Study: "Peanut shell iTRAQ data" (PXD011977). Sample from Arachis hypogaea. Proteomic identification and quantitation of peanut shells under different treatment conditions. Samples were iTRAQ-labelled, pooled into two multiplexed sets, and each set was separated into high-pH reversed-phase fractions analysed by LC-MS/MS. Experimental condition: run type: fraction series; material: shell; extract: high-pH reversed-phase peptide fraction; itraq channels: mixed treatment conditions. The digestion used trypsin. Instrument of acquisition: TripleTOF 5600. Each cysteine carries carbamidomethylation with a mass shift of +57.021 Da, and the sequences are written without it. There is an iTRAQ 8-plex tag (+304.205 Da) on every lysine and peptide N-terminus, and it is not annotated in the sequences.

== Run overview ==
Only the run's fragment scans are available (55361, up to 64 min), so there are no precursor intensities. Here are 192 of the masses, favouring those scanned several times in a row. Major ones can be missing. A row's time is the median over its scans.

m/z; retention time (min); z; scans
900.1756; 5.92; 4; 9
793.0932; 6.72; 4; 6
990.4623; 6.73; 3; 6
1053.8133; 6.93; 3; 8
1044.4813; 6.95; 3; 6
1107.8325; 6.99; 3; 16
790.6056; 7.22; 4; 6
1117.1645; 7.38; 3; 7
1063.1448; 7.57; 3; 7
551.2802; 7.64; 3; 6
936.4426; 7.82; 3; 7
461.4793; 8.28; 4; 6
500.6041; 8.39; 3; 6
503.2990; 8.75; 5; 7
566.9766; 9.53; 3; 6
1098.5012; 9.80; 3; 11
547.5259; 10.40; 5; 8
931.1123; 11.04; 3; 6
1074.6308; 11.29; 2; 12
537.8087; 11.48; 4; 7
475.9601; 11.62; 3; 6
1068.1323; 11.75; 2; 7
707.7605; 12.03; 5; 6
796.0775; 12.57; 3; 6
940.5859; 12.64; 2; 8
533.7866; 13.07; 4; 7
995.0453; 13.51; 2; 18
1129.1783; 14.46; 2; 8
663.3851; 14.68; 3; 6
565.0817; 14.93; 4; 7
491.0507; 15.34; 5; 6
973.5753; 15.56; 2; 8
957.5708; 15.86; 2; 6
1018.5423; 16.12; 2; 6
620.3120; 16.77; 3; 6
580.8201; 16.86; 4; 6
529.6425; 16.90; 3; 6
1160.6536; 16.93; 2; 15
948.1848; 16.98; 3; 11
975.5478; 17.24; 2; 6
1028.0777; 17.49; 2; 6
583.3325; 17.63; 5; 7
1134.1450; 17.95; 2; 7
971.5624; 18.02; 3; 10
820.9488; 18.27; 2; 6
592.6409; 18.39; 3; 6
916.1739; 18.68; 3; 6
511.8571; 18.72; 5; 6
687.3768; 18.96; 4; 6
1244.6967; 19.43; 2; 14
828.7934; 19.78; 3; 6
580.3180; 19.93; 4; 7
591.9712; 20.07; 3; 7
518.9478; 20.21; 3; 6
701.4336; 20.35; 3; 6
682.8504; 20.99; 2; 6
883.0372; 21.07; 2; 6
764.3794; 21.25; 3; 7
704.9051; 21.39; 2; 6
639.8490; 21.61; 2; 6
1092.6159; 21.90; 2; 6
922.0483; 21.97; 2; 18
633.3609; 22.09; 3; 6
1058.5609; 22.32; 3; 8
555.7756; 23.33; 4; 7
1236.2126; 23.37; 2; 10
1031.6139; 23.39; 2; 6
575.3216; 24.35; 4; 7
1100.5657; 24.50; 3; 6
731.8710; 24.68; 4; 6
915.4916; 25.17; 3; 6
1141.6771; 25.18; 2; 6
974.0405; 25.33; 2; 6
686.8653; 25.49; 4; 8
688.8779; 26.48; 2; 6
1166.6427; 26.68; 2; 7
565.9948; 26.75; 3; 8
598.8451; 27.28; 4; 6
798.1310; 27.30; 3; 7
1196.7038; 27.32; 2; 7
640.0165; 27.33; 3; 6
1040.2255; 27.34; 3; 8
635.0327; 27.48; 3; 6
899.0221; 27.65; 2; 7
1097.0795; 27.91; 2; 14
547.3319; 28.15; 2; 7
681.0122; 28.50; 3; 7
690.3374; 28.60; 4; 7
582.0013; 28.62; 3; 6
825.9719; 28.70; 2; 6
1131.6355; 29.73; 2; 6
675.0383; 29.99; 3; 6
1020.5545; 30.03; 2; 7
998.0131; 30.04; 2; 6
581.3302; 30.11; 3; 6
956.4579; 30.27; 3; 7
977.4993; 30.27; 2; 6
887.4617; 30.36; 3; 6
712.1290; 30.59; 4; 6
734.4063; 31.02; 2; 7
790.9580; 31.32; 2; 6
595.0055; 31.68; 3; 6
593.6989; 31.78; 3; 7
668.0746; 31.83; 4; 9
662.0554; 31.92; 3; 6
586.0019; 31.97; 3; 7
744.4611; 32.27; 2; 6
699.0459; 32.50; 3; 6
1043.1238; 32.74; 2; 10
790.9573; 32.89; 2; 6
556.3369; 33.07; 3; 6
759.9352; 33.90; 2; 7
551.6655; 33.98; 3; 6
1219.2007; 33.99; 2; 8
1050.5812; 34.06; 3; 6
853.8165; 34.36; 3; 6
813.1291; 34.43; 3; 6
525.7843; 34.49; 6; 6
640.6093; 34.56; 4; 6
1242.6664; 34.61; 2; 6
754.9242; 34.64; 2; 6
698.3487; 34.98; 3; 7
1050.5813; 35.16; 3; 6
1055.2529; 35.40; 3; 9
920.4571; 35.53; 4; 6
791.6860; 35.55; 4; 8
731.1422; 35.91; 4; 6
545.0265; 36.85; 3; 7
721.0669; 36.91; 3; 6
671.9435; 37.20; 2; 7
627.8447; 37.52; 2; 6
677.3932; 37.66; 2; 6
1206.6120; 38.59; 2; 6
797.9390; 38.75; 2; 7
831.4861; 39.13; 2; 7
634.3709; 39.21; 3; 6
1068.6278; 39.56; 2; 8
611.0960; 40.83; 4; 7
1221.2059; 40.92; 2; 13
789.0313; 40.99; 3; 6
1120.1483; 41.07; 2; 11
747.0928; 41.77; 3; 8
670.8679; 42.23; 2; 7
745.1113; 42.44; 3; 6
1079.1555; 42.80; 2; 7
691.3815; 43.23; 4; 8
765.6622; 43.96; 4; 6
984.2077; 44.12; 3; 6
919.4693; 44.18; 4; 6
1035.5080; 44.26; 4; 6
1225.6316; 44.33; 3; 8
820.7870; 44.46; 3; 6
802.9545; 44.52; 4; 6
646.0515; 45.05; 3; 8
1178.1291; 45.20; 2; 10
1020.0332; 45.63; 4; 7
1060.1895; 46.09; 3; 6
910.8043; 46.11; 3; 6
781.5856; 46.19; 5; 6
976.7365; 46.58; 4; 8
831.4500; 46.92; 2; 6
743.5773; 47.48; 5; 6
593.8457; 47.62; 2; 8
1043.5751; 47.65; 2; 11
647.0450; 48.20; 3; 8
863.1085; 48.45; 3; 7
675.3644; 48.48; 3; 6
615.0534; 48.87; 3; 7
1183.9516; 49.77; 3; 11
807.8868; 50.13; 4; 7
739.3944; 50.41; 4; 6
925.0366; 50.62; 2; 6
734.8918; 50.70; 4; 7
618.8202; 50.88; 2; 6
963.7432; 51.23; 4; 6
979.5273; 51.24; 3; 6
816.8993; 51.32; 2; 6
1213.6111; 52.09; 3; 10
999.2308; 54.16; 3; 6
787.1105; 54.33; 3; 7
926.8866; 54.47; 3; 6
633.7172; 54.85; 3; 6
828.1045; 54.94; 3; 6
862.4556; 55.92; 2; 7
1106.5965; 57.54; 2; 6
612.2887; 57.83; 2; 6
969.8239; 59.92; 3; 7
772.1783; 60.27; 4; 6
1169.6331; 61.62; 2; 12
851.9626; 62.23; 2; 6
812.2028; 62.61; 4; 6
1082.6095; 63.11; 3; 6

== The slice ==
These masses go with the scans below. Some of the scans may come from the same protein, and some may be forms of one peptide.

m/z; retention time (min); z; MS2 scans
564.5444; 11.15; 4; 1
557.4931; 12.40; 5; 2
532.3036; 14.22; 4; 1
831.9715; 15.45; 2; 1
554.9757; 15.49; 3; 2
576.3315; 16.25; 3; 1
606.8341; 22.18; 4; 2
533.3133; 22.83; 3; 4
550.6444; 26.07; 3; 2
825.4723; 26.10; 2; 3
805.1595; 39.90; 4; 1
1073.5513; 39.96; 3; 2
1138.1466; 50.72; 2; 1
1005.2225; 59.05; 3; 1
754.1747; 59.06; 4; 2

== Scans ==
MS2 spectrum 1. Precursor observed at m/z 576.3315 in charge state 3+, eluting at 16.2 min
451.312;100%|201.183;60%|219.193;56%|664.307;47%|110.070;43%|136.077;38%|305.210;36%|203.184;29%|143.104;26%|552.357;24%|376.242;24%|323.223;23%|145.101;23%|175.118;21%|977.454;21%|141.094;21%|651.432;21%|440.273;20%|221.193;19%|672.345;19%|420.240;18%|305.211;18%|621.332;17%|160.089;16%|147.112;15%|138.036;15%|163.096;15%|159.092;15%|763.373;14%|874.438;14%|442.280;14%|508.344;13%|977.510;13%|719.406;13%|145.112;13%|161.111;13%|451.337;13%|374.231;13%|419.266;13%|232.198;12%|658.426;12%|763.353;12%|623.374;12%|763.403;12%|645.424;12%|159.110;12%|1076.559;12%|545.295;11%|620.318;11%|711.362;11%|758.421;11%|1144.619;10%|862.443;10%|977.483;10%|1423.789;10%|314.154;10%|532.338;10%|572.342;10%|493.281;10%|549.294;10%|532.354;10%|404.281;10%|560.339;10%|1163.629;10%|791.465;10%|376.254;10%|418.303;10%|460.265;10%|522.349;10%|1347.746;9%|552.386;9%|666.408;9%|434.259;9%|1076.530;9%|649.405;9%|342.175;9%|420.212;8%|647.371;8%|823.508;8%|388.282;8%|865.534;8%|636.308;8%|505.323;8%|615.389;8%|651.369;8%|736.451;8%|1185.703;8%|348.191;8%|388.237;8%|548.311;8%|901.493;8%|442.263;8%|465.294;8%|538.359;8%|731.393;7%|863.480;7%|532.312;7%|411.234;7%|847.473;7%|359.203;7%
Identified fragments: 305.211 [whole tag] | 420.240 [b1] | 451.312 [y1] | 532.338 [y7 2+] | 552.357 [y2] | 636.308 [a3] | 651.432 [y3] | 664.307 [b3] | 763.373 [b4] | 862.443 [b5] | 865.534 [y5] | 977.483 [b6] | 1076.530 [b7]
Possible identities:
  DN(deam)EVVDVVTK: 0.98

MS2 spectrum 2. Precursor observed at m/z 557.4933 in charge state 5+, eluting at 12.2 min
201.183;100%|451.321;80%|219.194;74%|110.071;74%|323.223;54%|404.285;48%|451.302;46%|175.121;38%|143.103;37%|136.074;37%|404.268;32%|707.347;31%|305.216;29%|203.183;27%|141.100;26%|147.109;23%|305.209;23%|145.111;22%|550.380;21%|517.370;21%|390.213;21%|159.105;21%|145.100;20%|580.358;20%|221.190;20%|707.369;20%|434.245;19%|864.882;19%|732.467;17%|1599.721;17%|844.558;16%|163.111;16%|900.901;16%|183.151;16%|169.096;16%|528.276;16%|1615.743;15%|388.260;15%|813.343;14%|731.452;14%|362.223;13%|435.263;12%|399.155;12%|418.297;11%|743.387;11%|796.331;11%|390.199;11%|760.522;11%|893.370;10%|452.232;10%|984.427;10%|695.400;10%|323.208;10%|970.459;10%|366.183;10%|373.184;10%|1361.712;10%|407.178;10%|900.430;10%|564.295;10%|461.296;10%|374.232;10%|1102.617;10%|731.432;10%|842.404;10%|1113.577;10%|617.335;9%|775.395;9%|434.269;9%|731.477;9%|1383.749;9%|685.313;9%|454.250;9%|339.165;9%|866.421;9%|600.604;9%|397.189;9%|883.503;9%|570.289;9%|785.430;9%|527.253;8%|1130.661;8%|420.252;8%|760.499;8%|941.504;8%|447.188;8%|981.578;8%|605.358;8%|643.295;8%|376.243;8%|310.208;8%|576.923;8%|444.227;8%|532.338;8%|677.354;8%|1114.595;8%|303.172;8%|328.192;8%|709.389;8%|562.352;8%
Identified fragments: no assignments
Possible identities: unidentified

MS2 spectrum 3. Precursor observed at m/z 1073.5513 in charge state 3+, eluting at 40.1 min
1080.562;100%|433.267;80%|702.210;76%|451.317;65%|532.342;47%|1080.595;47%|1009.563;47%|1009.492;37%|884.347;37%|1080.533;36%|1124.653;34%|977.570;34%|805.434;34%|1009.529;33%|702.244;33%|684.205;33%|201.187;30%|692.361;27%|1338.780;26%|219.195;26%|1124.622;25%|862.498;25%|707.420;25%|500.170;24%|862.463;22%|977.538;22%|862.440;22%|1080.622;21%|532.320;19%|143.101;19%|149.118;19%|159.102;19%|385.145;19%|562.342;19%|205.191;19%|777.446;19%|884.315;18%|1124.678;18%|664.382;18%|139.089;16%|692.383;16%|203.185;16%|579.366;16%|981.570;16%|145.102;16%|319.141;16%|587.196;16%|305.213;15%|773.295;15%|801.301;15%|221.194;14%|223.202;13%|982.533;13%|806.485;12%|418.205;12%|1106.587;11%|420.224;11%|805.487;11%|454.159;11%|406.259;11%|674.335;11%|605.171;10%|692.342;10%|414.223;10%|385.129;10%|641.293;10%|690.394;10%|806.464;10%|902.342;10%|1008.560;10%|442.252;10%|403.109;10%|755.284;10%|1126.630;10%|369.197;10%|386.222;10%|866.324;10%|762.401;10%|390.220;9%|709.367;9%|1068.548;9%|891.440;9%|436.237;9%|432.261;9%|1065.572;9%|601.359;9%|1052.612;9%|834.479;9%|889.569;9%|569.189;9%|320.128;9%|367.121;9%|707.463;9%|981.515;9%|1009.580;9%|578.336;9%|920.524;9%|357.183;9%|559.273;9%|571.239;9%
Identified fragments: 385.129 [internal PN(deam)GD] | 418.205 [internal FGNV] | 433.267 [b1] | 451.317 [y1] | 532.342 [b2] | 562.342 [y2-NH3] | 579.366 [y2] | 664.382 [a3] | 690.394 [y3-NH3] | 692.361 [b3] | 707.420 [y3] | 777.446 [a4] | 805.434 [b4] | 806.485 [y4] | 862.463 [b5] | 920.524 [y5] | 977.570 [y6] | 1009.529 [b6] | 1080.595 [b7] | 1124.622 [y7] | 1338.780 [y9]
Possible identities:
  QVCLGFAPN(deam)GDDSDVTIFGNVQQK: 0.50
  QVCLGFAPNGDDSDVTIFGNVQQK picked at isotope +1: 0.40

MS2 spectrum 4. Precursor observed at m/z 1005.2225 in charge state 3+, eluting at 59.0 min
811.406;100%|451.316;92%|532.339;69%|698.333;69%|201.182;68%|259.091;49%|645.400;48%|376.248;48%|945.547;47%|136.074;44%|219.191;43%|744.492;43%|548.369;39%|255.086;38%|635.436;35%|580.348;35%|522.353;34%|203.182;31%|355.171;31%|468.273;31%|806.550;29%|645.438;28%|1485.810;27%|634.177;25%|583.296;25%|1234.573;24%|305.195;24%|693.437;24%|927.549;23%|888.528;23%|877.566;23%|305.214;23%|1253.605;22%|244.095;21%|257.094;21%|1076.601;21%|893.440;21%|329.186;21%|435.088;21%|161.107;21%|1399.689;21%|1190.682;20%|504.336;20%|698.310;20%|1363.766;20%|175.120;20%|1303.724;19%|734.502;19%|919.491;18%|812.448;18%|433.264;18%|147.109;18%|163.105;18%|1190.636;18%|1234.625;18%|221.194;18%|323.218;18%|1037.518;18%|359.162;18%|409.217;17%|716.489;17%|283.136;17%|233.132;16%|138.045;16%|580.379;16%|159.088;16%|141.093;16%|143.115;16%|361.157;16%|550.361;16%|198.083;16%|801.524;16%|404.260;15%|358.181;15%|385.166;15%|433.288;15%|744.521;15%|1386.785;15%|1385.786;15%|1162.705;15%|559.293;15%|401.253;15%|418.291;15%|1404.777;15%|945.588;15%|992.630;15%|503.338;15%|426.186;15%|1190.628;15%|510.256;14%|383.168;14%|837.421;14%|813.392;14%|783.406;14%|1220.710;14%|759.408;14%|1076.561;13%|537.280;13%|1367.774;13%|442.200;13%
Identified fragments: 376.248 [b1] | 433.264 [b2] | 451.316 [y1] | 504.336 [a3] | 532.339 [b3] | 580.348 [y2] | 693.437 [y3] | 716.489 [a5] | 744.492 [b5] | 801.524 [b6] | 877.566 [y5] | 888.528 [b7] | 927.549 [b8-H2O] | 945.547 [b8] | 1076.601 [b9] | 1190.636 [b11] | 1303.724 [b12] | 1363.766 [y10] | 1386.785 [b13-H2O] | 1404.777 [b13] | 1485.810 [b14-H2O]
Possible identities:
  AGVLVGSGMGGLTVFSDGVQALIEK: 0.99

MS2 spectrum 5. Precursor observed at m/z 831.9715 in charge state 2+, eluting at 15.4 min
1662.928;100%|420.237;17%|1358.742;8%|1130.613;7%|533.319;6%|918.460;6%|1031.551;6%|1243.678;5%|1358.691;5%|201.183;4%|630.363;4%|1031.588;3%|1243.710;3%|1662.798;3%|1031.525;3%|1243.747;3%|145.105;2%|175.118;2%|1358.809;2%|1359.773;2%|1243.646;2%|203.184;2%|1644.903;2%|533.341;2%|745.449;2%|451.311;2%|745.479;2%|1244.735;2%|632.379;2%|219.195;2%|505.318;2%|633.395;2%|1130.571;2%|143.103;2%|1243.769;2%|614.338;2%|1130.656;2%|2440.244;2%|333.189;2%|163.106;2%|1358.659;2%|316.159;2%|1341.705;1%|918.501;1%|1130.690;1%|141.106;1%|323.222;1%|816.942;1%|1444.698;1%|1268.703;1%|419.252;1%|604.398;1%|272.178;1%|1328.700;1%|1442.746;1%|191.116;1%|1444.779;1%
Identified fragments: 175.118 [y1] | 316.159 [y3-NH3] | 333.189 [y3] | 420.237 [b1] | 533.319 [b2] | 604.398 [a3] | 630.363 [y6] | 745.479 [b4] | 918.460 [y9] | 1031.551 [y10] | 1130.613 [y11] | 1130.656 [b8] | 1243.710 [y12] | 1662.928 [parent]
Possible identities:
  DIVISSNPSISAR: 0.99

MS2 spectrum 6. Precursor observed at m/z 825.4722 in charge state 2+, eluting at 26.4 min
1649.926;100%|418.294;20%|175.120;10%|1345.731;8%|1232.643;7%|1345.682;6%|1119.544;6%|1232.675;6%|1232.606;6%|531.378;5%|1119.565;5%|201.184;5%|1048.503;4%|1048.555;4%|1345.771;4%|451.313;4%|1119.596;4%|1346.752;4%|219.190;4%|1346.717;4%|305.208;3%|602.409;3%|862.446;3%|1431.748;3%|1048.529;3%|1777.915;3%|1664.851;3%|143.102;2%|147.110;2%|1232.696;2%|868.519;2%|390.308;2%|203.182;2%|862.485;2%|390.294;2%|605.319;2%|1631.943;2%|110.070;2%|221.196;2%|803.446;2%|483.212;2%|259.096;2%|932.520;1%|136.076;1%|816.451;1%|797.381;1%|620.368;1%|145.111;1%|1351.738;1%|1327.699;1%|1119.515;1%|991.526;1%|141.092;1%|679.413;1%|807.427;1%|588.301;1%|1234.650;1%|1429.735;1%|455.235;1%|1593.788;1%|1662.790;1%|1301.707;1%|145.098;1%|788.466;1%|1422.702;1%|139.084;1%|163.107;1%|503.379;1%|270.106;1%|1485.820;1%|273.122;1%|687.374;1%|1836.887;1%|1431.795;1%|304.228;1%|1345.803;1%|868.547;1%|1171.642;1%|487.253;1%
Identified fragments: 175.120 [y1] | 273.122 [y2-NH3] | 305.208 [whole tag] | 390.308 [a1] | 418.294 [b1] | 487.253 [y4-NH3] | 503.379 [a2] | 531.378 [b2] | 588.301 [y5-NH3] | 602.409 [b3] | 605.319 [y5] | 788.466 [b5] | 816.451 [parent-H2O 2+] | 862.446 [y8] | 932.520 [b7] | 1048.529 [y10] | 1119.565 [y11] | 1232.643 [y12] | 1649.926 [parent]
Possible identities:
  LLAGESGITTIDR: 0.99

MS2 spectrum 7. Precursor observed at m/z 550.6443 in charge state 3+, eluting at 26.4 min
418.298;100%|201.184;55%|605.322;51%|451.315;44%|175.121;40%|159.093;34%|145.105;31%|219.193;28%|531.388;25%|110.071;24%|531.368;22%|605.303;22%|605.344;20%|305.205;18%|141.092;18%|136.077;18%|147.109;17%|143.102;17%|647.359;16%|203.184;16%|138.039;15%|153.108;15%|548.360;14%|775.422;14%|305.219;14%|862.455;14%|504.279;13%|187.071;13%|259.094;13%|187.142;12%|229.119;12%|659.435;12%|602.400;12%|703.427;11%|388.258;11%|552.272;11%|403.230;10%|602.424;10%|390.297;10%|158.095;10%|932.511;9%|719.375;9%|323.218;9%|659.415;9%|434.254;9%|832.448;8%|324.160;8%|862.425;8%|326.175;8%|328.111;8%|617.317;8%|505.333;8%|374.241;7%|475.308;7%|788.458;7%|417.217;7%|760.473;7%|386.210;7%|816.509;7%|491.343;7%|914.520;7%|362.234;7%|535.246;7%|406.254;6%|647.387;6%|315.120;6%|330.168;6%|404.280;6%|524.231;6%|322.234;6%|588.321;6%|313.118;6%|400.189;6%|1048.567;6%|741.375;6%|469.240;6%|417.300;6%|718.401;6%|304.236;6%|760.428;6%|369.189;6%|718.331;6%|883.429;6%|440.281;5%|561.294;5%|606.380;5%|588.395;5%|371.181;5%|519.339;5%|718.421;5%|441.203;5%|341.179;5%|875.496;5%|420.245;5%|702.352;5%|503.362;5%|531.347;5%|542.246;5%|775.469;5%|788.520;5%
Same neutral mass as scan 6, in a different charge state and at about the same time. The peaks in common include that scan's b1, b2, b3, y1, y5 and y8.
Identified fragments: 158.095 [y1-NH3] | 175.121 [y1] | 330.168 [internal TID] | 386.210 [y3-NH3] | 390.297 [a1] | 403.230 [y3] | 418.298 [b1] | 504.279 [y4] | 531.388 [b2] | 602.424 [b3] | 605.322 [y5] | 659.435 [b4] | 718.401 [y6] | 775.422 [y7] | 862.455 [y8] | 914.520 [b7-H2O]
Possible identities:
  LLAGESGITTIDR: 0.99

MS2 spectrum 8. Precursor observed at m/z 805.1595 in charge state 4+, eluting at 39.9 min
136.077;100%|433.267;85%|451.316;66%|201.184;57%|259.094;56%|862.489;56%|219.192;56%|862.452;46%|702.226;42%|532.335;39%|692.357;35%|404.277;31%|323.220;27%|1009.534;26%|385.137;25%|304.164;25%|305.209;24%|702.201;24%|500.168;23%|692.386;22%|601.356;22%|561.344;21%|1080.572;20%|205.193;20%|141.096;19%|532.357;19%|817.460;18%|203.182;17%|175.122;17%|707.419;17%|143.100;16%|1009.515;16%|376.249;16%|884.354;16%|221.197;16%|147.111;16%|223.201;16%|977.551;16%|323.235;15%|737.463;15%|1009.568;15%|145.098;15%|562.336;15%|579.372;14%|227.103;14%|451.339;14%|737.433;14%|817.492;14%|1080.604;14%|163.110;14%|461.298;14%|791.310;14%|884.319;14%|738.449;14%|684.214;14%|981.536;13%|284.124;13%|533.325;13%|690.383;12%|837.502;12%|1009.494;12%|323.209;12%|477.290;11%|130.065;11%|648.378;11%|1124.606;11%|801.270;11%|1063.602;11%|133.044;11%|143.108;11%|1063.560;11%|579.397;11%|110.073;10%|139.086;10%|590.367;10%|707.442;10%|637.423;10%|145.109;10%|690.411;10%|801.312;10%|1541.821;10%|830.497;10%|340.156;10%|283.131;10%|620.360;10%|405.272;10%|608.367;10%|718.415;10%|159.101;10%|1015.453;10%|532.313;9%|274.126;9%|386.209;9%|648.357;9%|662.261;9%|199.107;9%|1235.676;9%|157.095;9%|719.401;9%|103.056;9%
Identified fragments: 305.209 [whole tag] | 340.156 [internal APNG] | 405.272 [a1] | 433.267 [b1] | 451.316 [y1] | 532.335 [b2] | 562.336 [y2-NH3] | 579.372 [y2] | 690.411 [y3-NH3] | 692.357 [b3] | 707.419 [y3] | 977.551 [y6] | 981.536 [a6] | 1009.534 [b6] | 1063.560 [b7-NH3] | 1080.572 [b7]
Possible identities:
  QVCLGFAPNGDDSDVTIFGNVQQK: 0.90

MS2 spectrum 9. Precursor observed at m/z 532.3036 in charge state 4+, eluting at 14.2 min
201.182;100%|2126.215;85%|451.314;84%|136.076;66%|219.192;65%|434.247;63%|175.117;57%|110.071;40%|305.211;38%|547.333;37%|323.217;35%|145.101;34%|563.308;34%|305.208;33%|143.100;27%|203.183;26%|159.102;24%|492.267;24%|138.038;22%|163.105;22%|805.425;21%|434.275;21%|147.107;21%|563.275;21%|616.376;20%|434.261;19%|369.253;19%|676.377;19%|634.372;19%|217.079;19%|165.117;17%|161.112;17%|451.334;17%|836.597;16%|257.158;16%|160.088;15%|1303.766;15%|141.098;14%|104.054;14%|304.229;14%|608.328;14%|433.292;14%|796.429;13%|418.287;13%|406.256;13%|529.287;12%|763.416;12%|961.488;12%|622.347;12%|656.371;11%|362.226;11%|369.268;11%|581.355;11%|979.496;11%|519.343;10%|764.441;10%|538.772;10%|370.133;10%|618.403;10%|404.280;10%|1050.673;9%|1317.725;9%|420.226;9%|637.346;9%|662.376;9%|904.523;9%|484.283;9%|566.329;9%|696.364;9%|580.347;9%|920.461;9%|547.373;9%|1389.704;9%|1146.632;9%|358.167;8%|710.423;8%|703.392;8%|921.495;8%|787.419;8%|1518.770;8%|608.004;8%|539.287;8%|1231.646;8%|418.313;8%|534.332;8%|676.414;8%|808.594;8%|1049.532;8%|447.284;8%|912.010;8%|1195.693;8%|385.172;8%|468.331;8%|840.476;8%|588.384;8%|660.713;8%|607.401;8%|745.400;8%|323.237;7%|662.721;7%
Identified fragments: 104.054 [M immonium] | 175.117 [y1] | 257.158 [y2-NH3] | 305.211 [whole tag] | 369.253 [b1 2+] | 468.331 [b3 2+] | 484.283 [b7 3+] | 492.267 [y4] | 538.772 [y9 2+] | 563.308 [y5] | 676.377 [y6] | 787.419 [y7-H2O] | 805.425 [y7] | 808.594 [a2] | 836.597 [b2] | 920.461 [y8] | 1050.673 [b4] | 1389.704 [y12] | 2126.215 [parent]
Possible identities:
  KVVDRDEIASMVR: 0.99

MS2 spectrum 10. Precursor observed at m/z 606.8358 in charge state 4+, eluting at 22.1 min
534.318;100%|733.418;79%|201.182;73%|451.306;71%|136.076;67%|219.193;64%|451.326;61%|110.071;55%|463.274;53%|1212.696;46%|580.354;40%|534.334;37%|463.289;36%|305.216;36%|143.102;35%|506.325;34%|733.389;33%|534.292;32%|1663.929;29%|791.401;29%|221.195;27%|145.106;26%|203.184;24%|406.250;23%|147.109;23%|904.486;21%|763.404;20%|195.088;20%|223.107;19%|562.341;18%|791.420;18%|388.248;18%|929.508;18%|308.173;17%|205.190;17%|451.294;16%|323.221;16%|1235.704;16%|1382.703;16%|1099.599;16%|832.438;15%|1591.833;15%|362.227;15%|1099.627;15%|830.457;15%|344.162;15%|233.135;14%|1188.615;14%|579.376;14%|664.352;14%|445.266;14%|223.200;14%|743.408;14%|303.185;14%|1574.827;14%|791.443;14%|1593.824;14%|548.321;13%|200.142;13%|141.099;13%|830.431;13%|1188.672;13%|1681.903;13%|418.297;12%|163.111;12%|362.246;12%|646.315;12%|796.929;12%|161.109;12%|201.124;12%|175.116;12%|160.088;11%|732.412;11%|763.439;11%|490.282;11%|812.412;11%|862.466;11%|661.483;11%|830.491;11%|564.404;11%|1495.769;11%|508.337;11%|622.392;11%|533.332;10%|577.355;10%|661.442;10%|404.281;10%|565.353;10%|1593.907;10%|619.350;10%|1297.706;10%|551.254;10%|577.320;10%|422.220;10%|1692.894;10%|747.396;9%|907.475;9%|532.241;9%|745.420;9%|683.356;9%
Identified fragments: 110.071 [H immonium] | 136.076 [Y immonium] | 308.173 [internal GIH] | 445.266 [b2-H2O] | 451.326 [y1] | 463.289 [b2] | 506.325 [a3] | 534.318 [b3] | 562.341 [y2-H2O] | 580.354 [y2] | 683.356 [b12-NH3 2+] | 732.412 [y11 2+] | 733.418 [b5] | 796.929 [y12 2+] | 830.457 [y4] | 929.508 [y5] | 1099.627 [y7] | 1188.672 [b10] | 1574.827 [y12-H2O] | 1663.929 [b15-H2O] | 1681.903 [b15]
Possible identities:
  TGAAQVEGGIHGLVSYEK: 0.99

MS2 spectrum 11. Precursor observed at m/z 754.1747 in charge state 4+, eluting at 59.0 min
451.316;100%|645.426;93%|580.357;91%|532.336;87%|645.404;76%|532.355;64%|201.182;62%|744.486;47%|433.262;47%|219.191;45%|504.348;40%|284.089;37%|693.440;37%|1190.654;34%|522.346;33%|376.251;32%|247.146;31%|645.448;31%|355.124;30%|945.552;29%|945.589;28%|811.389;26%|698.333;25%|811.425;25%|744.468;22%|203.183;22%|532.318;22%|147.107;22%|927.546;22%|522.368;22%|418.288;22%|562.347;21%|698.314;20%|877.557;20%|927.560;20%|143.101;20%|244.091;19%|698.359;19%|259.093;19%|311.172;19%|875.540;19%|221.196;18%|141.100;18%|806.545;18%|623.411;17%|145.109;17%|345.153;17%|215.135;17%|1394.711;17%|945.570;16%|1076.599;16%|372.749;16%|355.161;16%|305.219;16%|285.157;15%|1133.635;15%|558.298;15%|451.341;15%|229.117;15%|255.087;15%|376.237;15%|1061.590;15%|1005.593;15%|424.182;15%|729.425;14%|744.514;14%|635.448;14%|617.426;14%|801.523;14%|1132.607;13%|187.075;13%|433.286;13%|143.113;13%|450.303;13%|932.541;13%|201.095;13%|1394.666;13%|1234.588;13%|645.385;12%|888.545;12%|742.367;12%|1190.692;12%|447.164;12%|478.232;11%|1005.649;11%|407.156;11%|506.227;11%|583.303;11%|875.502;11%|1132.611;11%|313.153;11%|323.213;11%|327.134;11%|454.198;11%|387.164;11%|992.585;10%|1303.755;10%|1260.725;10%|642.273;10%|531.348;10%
The same neutral mass as scan 4, at another charge and at about the same time. Shared peaks include that scan's b6, b7, b9, b11, y1, y2, y3 and y5.
Identified fragments: 285.157 [internal GVQ] | 376.251 [b1] | 407.156 [internal FSDG] | 451.316 [y1] | 504.348 [a3] | 532.336 [b3] | 562.347 [y2-H2O] | 580.357 [y2] | 617.426 [a4] | 645.426 [b4] | 693.440 [y3] | 744.486 [b5] | 801.523 [b6] | 877.557 [y5] | 888.545 [b7] | 927.560 [b8-H2O] | 945.570 [b8] | 1076.599 [b9] | 1133.635 [b10] | 1190.654 [b11] | 1303.755 [b12]
Possible identities:
  AGVLVGSGMGGLTVFSDGVQALIEK: 0.99

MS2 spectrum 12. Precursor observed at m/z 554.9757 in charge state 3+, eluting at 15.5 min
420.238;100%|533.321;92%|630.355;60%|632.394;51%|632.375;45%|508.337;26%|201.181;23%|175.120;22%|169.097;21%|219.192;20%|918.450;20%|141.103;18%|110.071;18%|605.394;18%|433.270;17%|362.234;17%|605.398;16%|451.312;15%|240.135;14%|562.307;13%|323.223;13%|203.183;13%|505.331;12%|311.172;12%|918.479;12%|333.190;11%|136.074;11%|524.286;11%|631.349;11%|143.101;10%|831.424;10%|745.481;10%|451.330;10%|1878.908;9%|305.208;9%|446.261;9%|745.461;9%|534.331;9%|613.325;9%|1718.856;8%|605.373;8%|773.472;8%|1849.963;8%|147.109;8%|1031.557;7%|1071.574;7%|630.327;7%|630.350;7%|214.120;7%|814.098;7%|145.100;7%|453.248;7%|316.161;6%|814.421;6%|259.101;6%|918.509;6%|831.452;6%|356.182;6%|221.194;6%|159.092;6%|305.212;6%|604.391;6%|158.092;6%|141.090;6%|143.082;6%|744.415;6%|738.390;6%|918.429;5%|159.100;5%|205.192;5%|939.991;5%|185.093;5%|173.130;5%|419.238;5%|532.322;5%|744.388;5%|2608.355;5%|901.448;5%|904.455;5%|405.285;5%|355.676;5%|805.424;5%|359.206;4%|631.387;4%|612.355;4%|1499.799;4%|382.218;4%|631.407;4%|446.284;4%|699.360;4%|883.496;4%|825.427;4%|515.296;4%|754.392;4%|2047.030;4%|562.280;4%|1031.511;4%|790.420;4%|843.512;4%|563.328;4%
Same neutral mass as scan 5, at another charge and at about the same time. Recurring here: scan 5's b1, b2, b4, y1, y3, y6, y9 and y10.
Identified fragments: 158.092 [y1-NH3] | 175.120 [y1] | 305.212 [whole tag] | 316.161 [y3-NH3] | 333.190 [y3] | 420.238 [b1] | 505.331 [a2] | 515.296 [y5-H2O] | 533.321 [b2] | 604.391 [a3] | 612.355 [y6-H2O] | 613.325 [y6-NH3] | 630.355 [y6] | 632.394 [b3] | 744.388 [y7] | 745.481 [b4] | 814.421 [y8-NH3] | 831.424 [y8] | 901.448 [y9-NH3] | 918.450 [y9] | 1031.557 [y10]
Possible identities:
  DIVISSNPSISAR: 0.99

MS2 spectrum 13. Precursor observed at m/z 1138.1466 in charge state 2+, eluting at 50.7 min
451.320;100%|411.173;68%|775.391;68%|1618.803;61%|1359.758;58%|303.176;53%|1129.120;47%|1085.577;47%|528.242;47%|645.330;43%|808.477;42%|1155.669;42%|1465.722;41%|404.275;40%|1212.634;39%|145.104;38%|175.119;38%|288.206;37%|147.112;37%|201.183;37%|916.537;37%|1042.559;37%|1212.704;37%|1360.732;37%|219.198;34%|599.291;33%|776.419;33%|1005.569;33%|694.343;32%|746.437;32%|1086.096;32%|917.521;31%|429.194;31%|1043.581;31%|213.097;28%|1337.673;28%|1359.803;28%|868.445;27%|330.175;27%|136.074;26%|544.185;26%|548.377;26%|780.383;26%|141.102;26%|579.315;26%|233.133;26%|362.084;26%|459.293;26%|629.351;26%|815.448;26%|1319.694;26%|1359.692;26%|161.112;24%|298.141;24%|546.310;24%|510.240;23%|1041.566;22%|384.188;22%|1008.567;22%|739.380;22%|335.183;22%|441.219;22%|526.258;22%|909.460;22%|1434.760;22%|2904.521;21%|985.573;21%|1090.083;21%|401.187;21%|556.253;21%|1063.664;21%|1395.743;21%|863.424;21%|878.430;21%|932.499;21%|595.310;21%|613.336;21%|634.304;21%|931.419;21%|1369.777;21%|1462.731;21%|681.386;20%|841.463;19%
Identified fragments: no assignments
Possible identities: no peptide assigned

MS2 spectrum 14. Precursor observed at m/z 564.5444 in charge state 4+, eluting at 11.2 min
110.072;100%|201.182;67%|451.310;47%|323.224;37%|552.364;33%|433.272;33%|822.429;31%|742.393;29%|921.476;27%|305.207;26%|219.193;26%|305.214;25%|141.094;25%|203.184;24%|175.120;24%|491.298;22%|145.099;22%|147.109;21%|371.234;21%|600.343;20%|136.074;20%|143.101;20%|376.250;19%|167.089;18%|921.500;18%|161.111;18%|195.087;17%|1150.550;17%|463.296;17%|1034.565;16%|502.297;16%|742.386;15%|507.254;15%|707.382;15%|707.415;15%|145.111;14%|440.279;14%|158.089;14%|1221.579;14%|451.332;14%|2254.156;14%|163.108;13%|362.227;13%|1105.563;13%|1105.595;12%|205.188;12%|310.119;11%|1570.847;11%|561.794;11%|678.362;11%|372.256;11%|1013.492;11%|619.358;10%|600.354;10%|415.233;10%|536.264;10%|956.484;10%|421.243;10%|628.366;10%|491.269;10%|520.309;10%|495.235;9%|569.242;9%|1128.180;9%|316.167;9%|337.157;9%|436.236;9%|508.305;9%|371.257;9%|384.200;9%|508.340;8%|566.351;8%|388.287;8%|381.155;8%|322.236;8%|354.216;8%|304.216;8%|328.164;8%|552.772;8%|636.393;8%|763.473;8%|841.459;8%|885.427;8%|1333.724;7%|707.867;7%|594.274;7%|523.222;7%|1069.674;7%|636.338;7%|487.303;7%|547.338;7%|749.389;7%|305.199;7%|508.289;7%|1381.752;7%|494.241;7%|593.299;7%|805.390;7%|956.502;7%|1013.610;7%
Identified fragments: 110.072 [H immonium] | 158.089 [y1-NH3] | 175.120 [y1] | 305.214 [whole tag] | 354.216 [y3-NH3] | 371.234 [y3] | 384.200 [b7 3+] | 421.243 [b4 2+] | 463.296 [a1] | 491.269 [y4-NH3] | 491.298 [b1] | 507.254 [b6 2+] | 508.305 [y4] | 600.354 [a2] | 707.382 [y6] | 707.867 [y13 2+] | 742.393 [b3] | 805.390 [y7-NH3] | 822.429 [y7] | 841.459 [b4] | 921.500 [y8] | 956.484 [b5] | 1013.492 [b6] | 1034.565 [y9] | 1105.595 [y10] | 1150.550 [b7]
Possible identities:
  WHNVN(deam)GHAIVDAQHPVR: 0.98

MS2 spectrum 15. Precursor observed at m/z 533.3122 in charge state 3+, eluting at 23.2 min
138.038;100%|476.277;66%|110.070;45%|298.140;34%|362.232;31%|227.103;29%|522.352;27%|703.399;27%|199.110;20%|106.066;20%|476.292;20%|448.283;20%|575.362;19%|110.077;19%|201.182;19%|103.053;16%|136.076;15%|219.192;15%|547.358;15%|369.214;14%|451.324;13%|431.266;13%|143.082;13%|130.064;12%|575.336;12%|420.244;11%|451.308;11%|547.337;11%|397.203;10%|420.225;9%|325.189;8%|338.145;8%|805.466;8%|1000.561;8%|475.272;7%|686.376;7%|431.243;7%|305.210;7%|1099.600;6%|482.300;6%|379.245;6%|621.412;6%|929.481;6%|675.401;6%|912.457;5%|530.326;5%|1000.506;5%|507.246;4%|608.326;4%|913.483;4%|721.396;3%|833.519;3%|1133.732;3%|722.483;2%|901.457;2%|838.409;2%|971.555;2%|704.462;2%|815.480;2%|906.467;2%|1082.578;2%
Identified fragments: no assignments
Possible identities: no confident match

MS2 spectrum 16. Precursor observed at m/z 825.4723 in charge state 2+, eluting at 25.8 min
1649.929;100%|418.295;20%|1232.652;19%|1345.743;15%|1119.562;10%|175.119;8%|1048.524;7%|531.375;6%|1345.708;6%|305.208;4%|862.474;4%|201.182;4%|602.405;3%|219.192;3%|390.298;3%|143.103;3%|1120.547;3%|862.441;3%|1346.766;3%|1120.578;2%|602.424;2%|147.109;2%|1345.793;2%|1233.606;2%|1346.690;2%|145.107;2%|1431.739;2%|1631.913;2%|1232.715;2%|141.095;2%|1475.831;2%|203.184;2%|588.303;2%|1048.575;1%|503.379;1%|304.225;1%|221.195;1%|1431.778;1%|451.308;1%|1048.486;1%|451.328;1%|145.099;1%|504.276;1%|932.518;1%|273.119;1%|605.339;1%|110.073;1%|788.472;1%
The same precursor as scan 6. The peaks in common include scan 6's b1, b2, b5, b7, y1, y10, y11 and y12.
Identified fragments: 175.119 [y1] | 273.119 [y2-NH3] | 390.298 [a1] | 418.295 [b1] | 503.379 [a2] | 504.276 [y4] | 531.375 [b2] | 588.303 [y5-NH3] | 602.424 [b3] | 788.472 [b5] | 862.474 [y8] | 932.518 [b7] | 1048.524 [y10] | 1119.562 [y11] | 1232.652 [y12] | 1475.831 [b12] | 1649.929 [parent]
Possible identities:
  LLAGESGITTIDR: 0.99

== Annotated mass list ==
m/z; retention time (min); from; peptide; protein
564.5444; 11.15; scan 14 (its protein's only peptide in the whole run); WHNVN(deam)GHAIVDAQHPVR; NADPH--cytochrome P450 reductase (A0A445AV25) (rests on one peptide)
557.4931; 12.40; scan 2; unknown; -
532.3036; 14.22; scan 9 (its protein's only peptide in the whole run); KVVDRDEIASMVR; Glycosyltransferase (A0A444Z9T1) (rests on one peptide)
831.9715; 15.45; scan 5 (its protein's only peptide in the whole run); DIVISSNPSISAR; Alpha/beta hydrolase fold-3 domain-containing protein (A0A445D7E7) (rests on one peptide)
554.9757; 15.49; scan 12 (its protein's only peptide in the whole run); DIVISSNPSISAR; Alpha/beta hydrolase fold-3 domain-containing protein (A0A445D7E7) (rests on one peptide)
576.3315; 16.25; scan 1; DN(deam)EVVDVVTK; Inosine-5'-monophosphate dehydrogenase (A0A445AKN0)
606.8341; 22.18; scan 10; TGAAQVEGGIHGLVSYEK; Inosine-5'-monophosphate dehydrogenase (A0A445AKN0)
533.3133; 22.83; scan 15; unknown; -
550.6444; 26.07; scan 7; LLAGESGITTIDR; 3-oxoacyl-[acyl-carrier-protein] synthase I, chloroplastic (A0A445DMI3)
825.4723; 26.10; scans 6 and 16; LLAGESGITTIDR; 3-oxoacyl-[acyl-carrier-protein] synthase I, chloroplastic (A0A445DMI3)
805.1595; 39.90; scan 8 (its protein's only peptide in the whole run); QVCLGFAPNGDDSDVTIFGNVQQK; Peptidase A1 domain-containing protein (A0A445EWU3) (rests on one peptide)
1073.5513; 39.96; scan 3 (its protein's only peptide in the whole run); QVCLGFAPN(deam)GDDSDVTIFGNVQQK (uncertain); Peptidase A1 domain-containing protein (A0A445EWU3) (rests on one peptide)
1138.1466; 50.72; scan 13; unknown; -
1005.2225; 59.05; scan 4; AGVLVGSGMGGLTVFSDGVQALIEK; 3-oxoacyl-[acyl-carrier-protein] synthase I, chloroplastic (A0A445DMI3)
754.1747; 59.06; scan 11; AGVLVGSGMGGLTVFSDGVQALIEK; 3-oxoacyl-[acyl-carrier-protein] synthase I, chloroplastic (A0A445DMI3)

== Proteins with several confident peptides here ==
- Scans 1 and 10: 2 peptides of Inosine-5'-monophosphate dehydrogenase (Ahy_B02g061329, A0A445AKN0). These scans cover residues 202-211 and 483-500 of its 503 residues.
- Scans 4, 6, 7, 11 and 16: 2 peptides of 3-oxoacyl-[acyl-carrier-protein] synthase I, chloroplastic (Ahy_A03g010415, A0A445DMI3). These scans cover residues 82-94 and 158-182 of its 470 residues.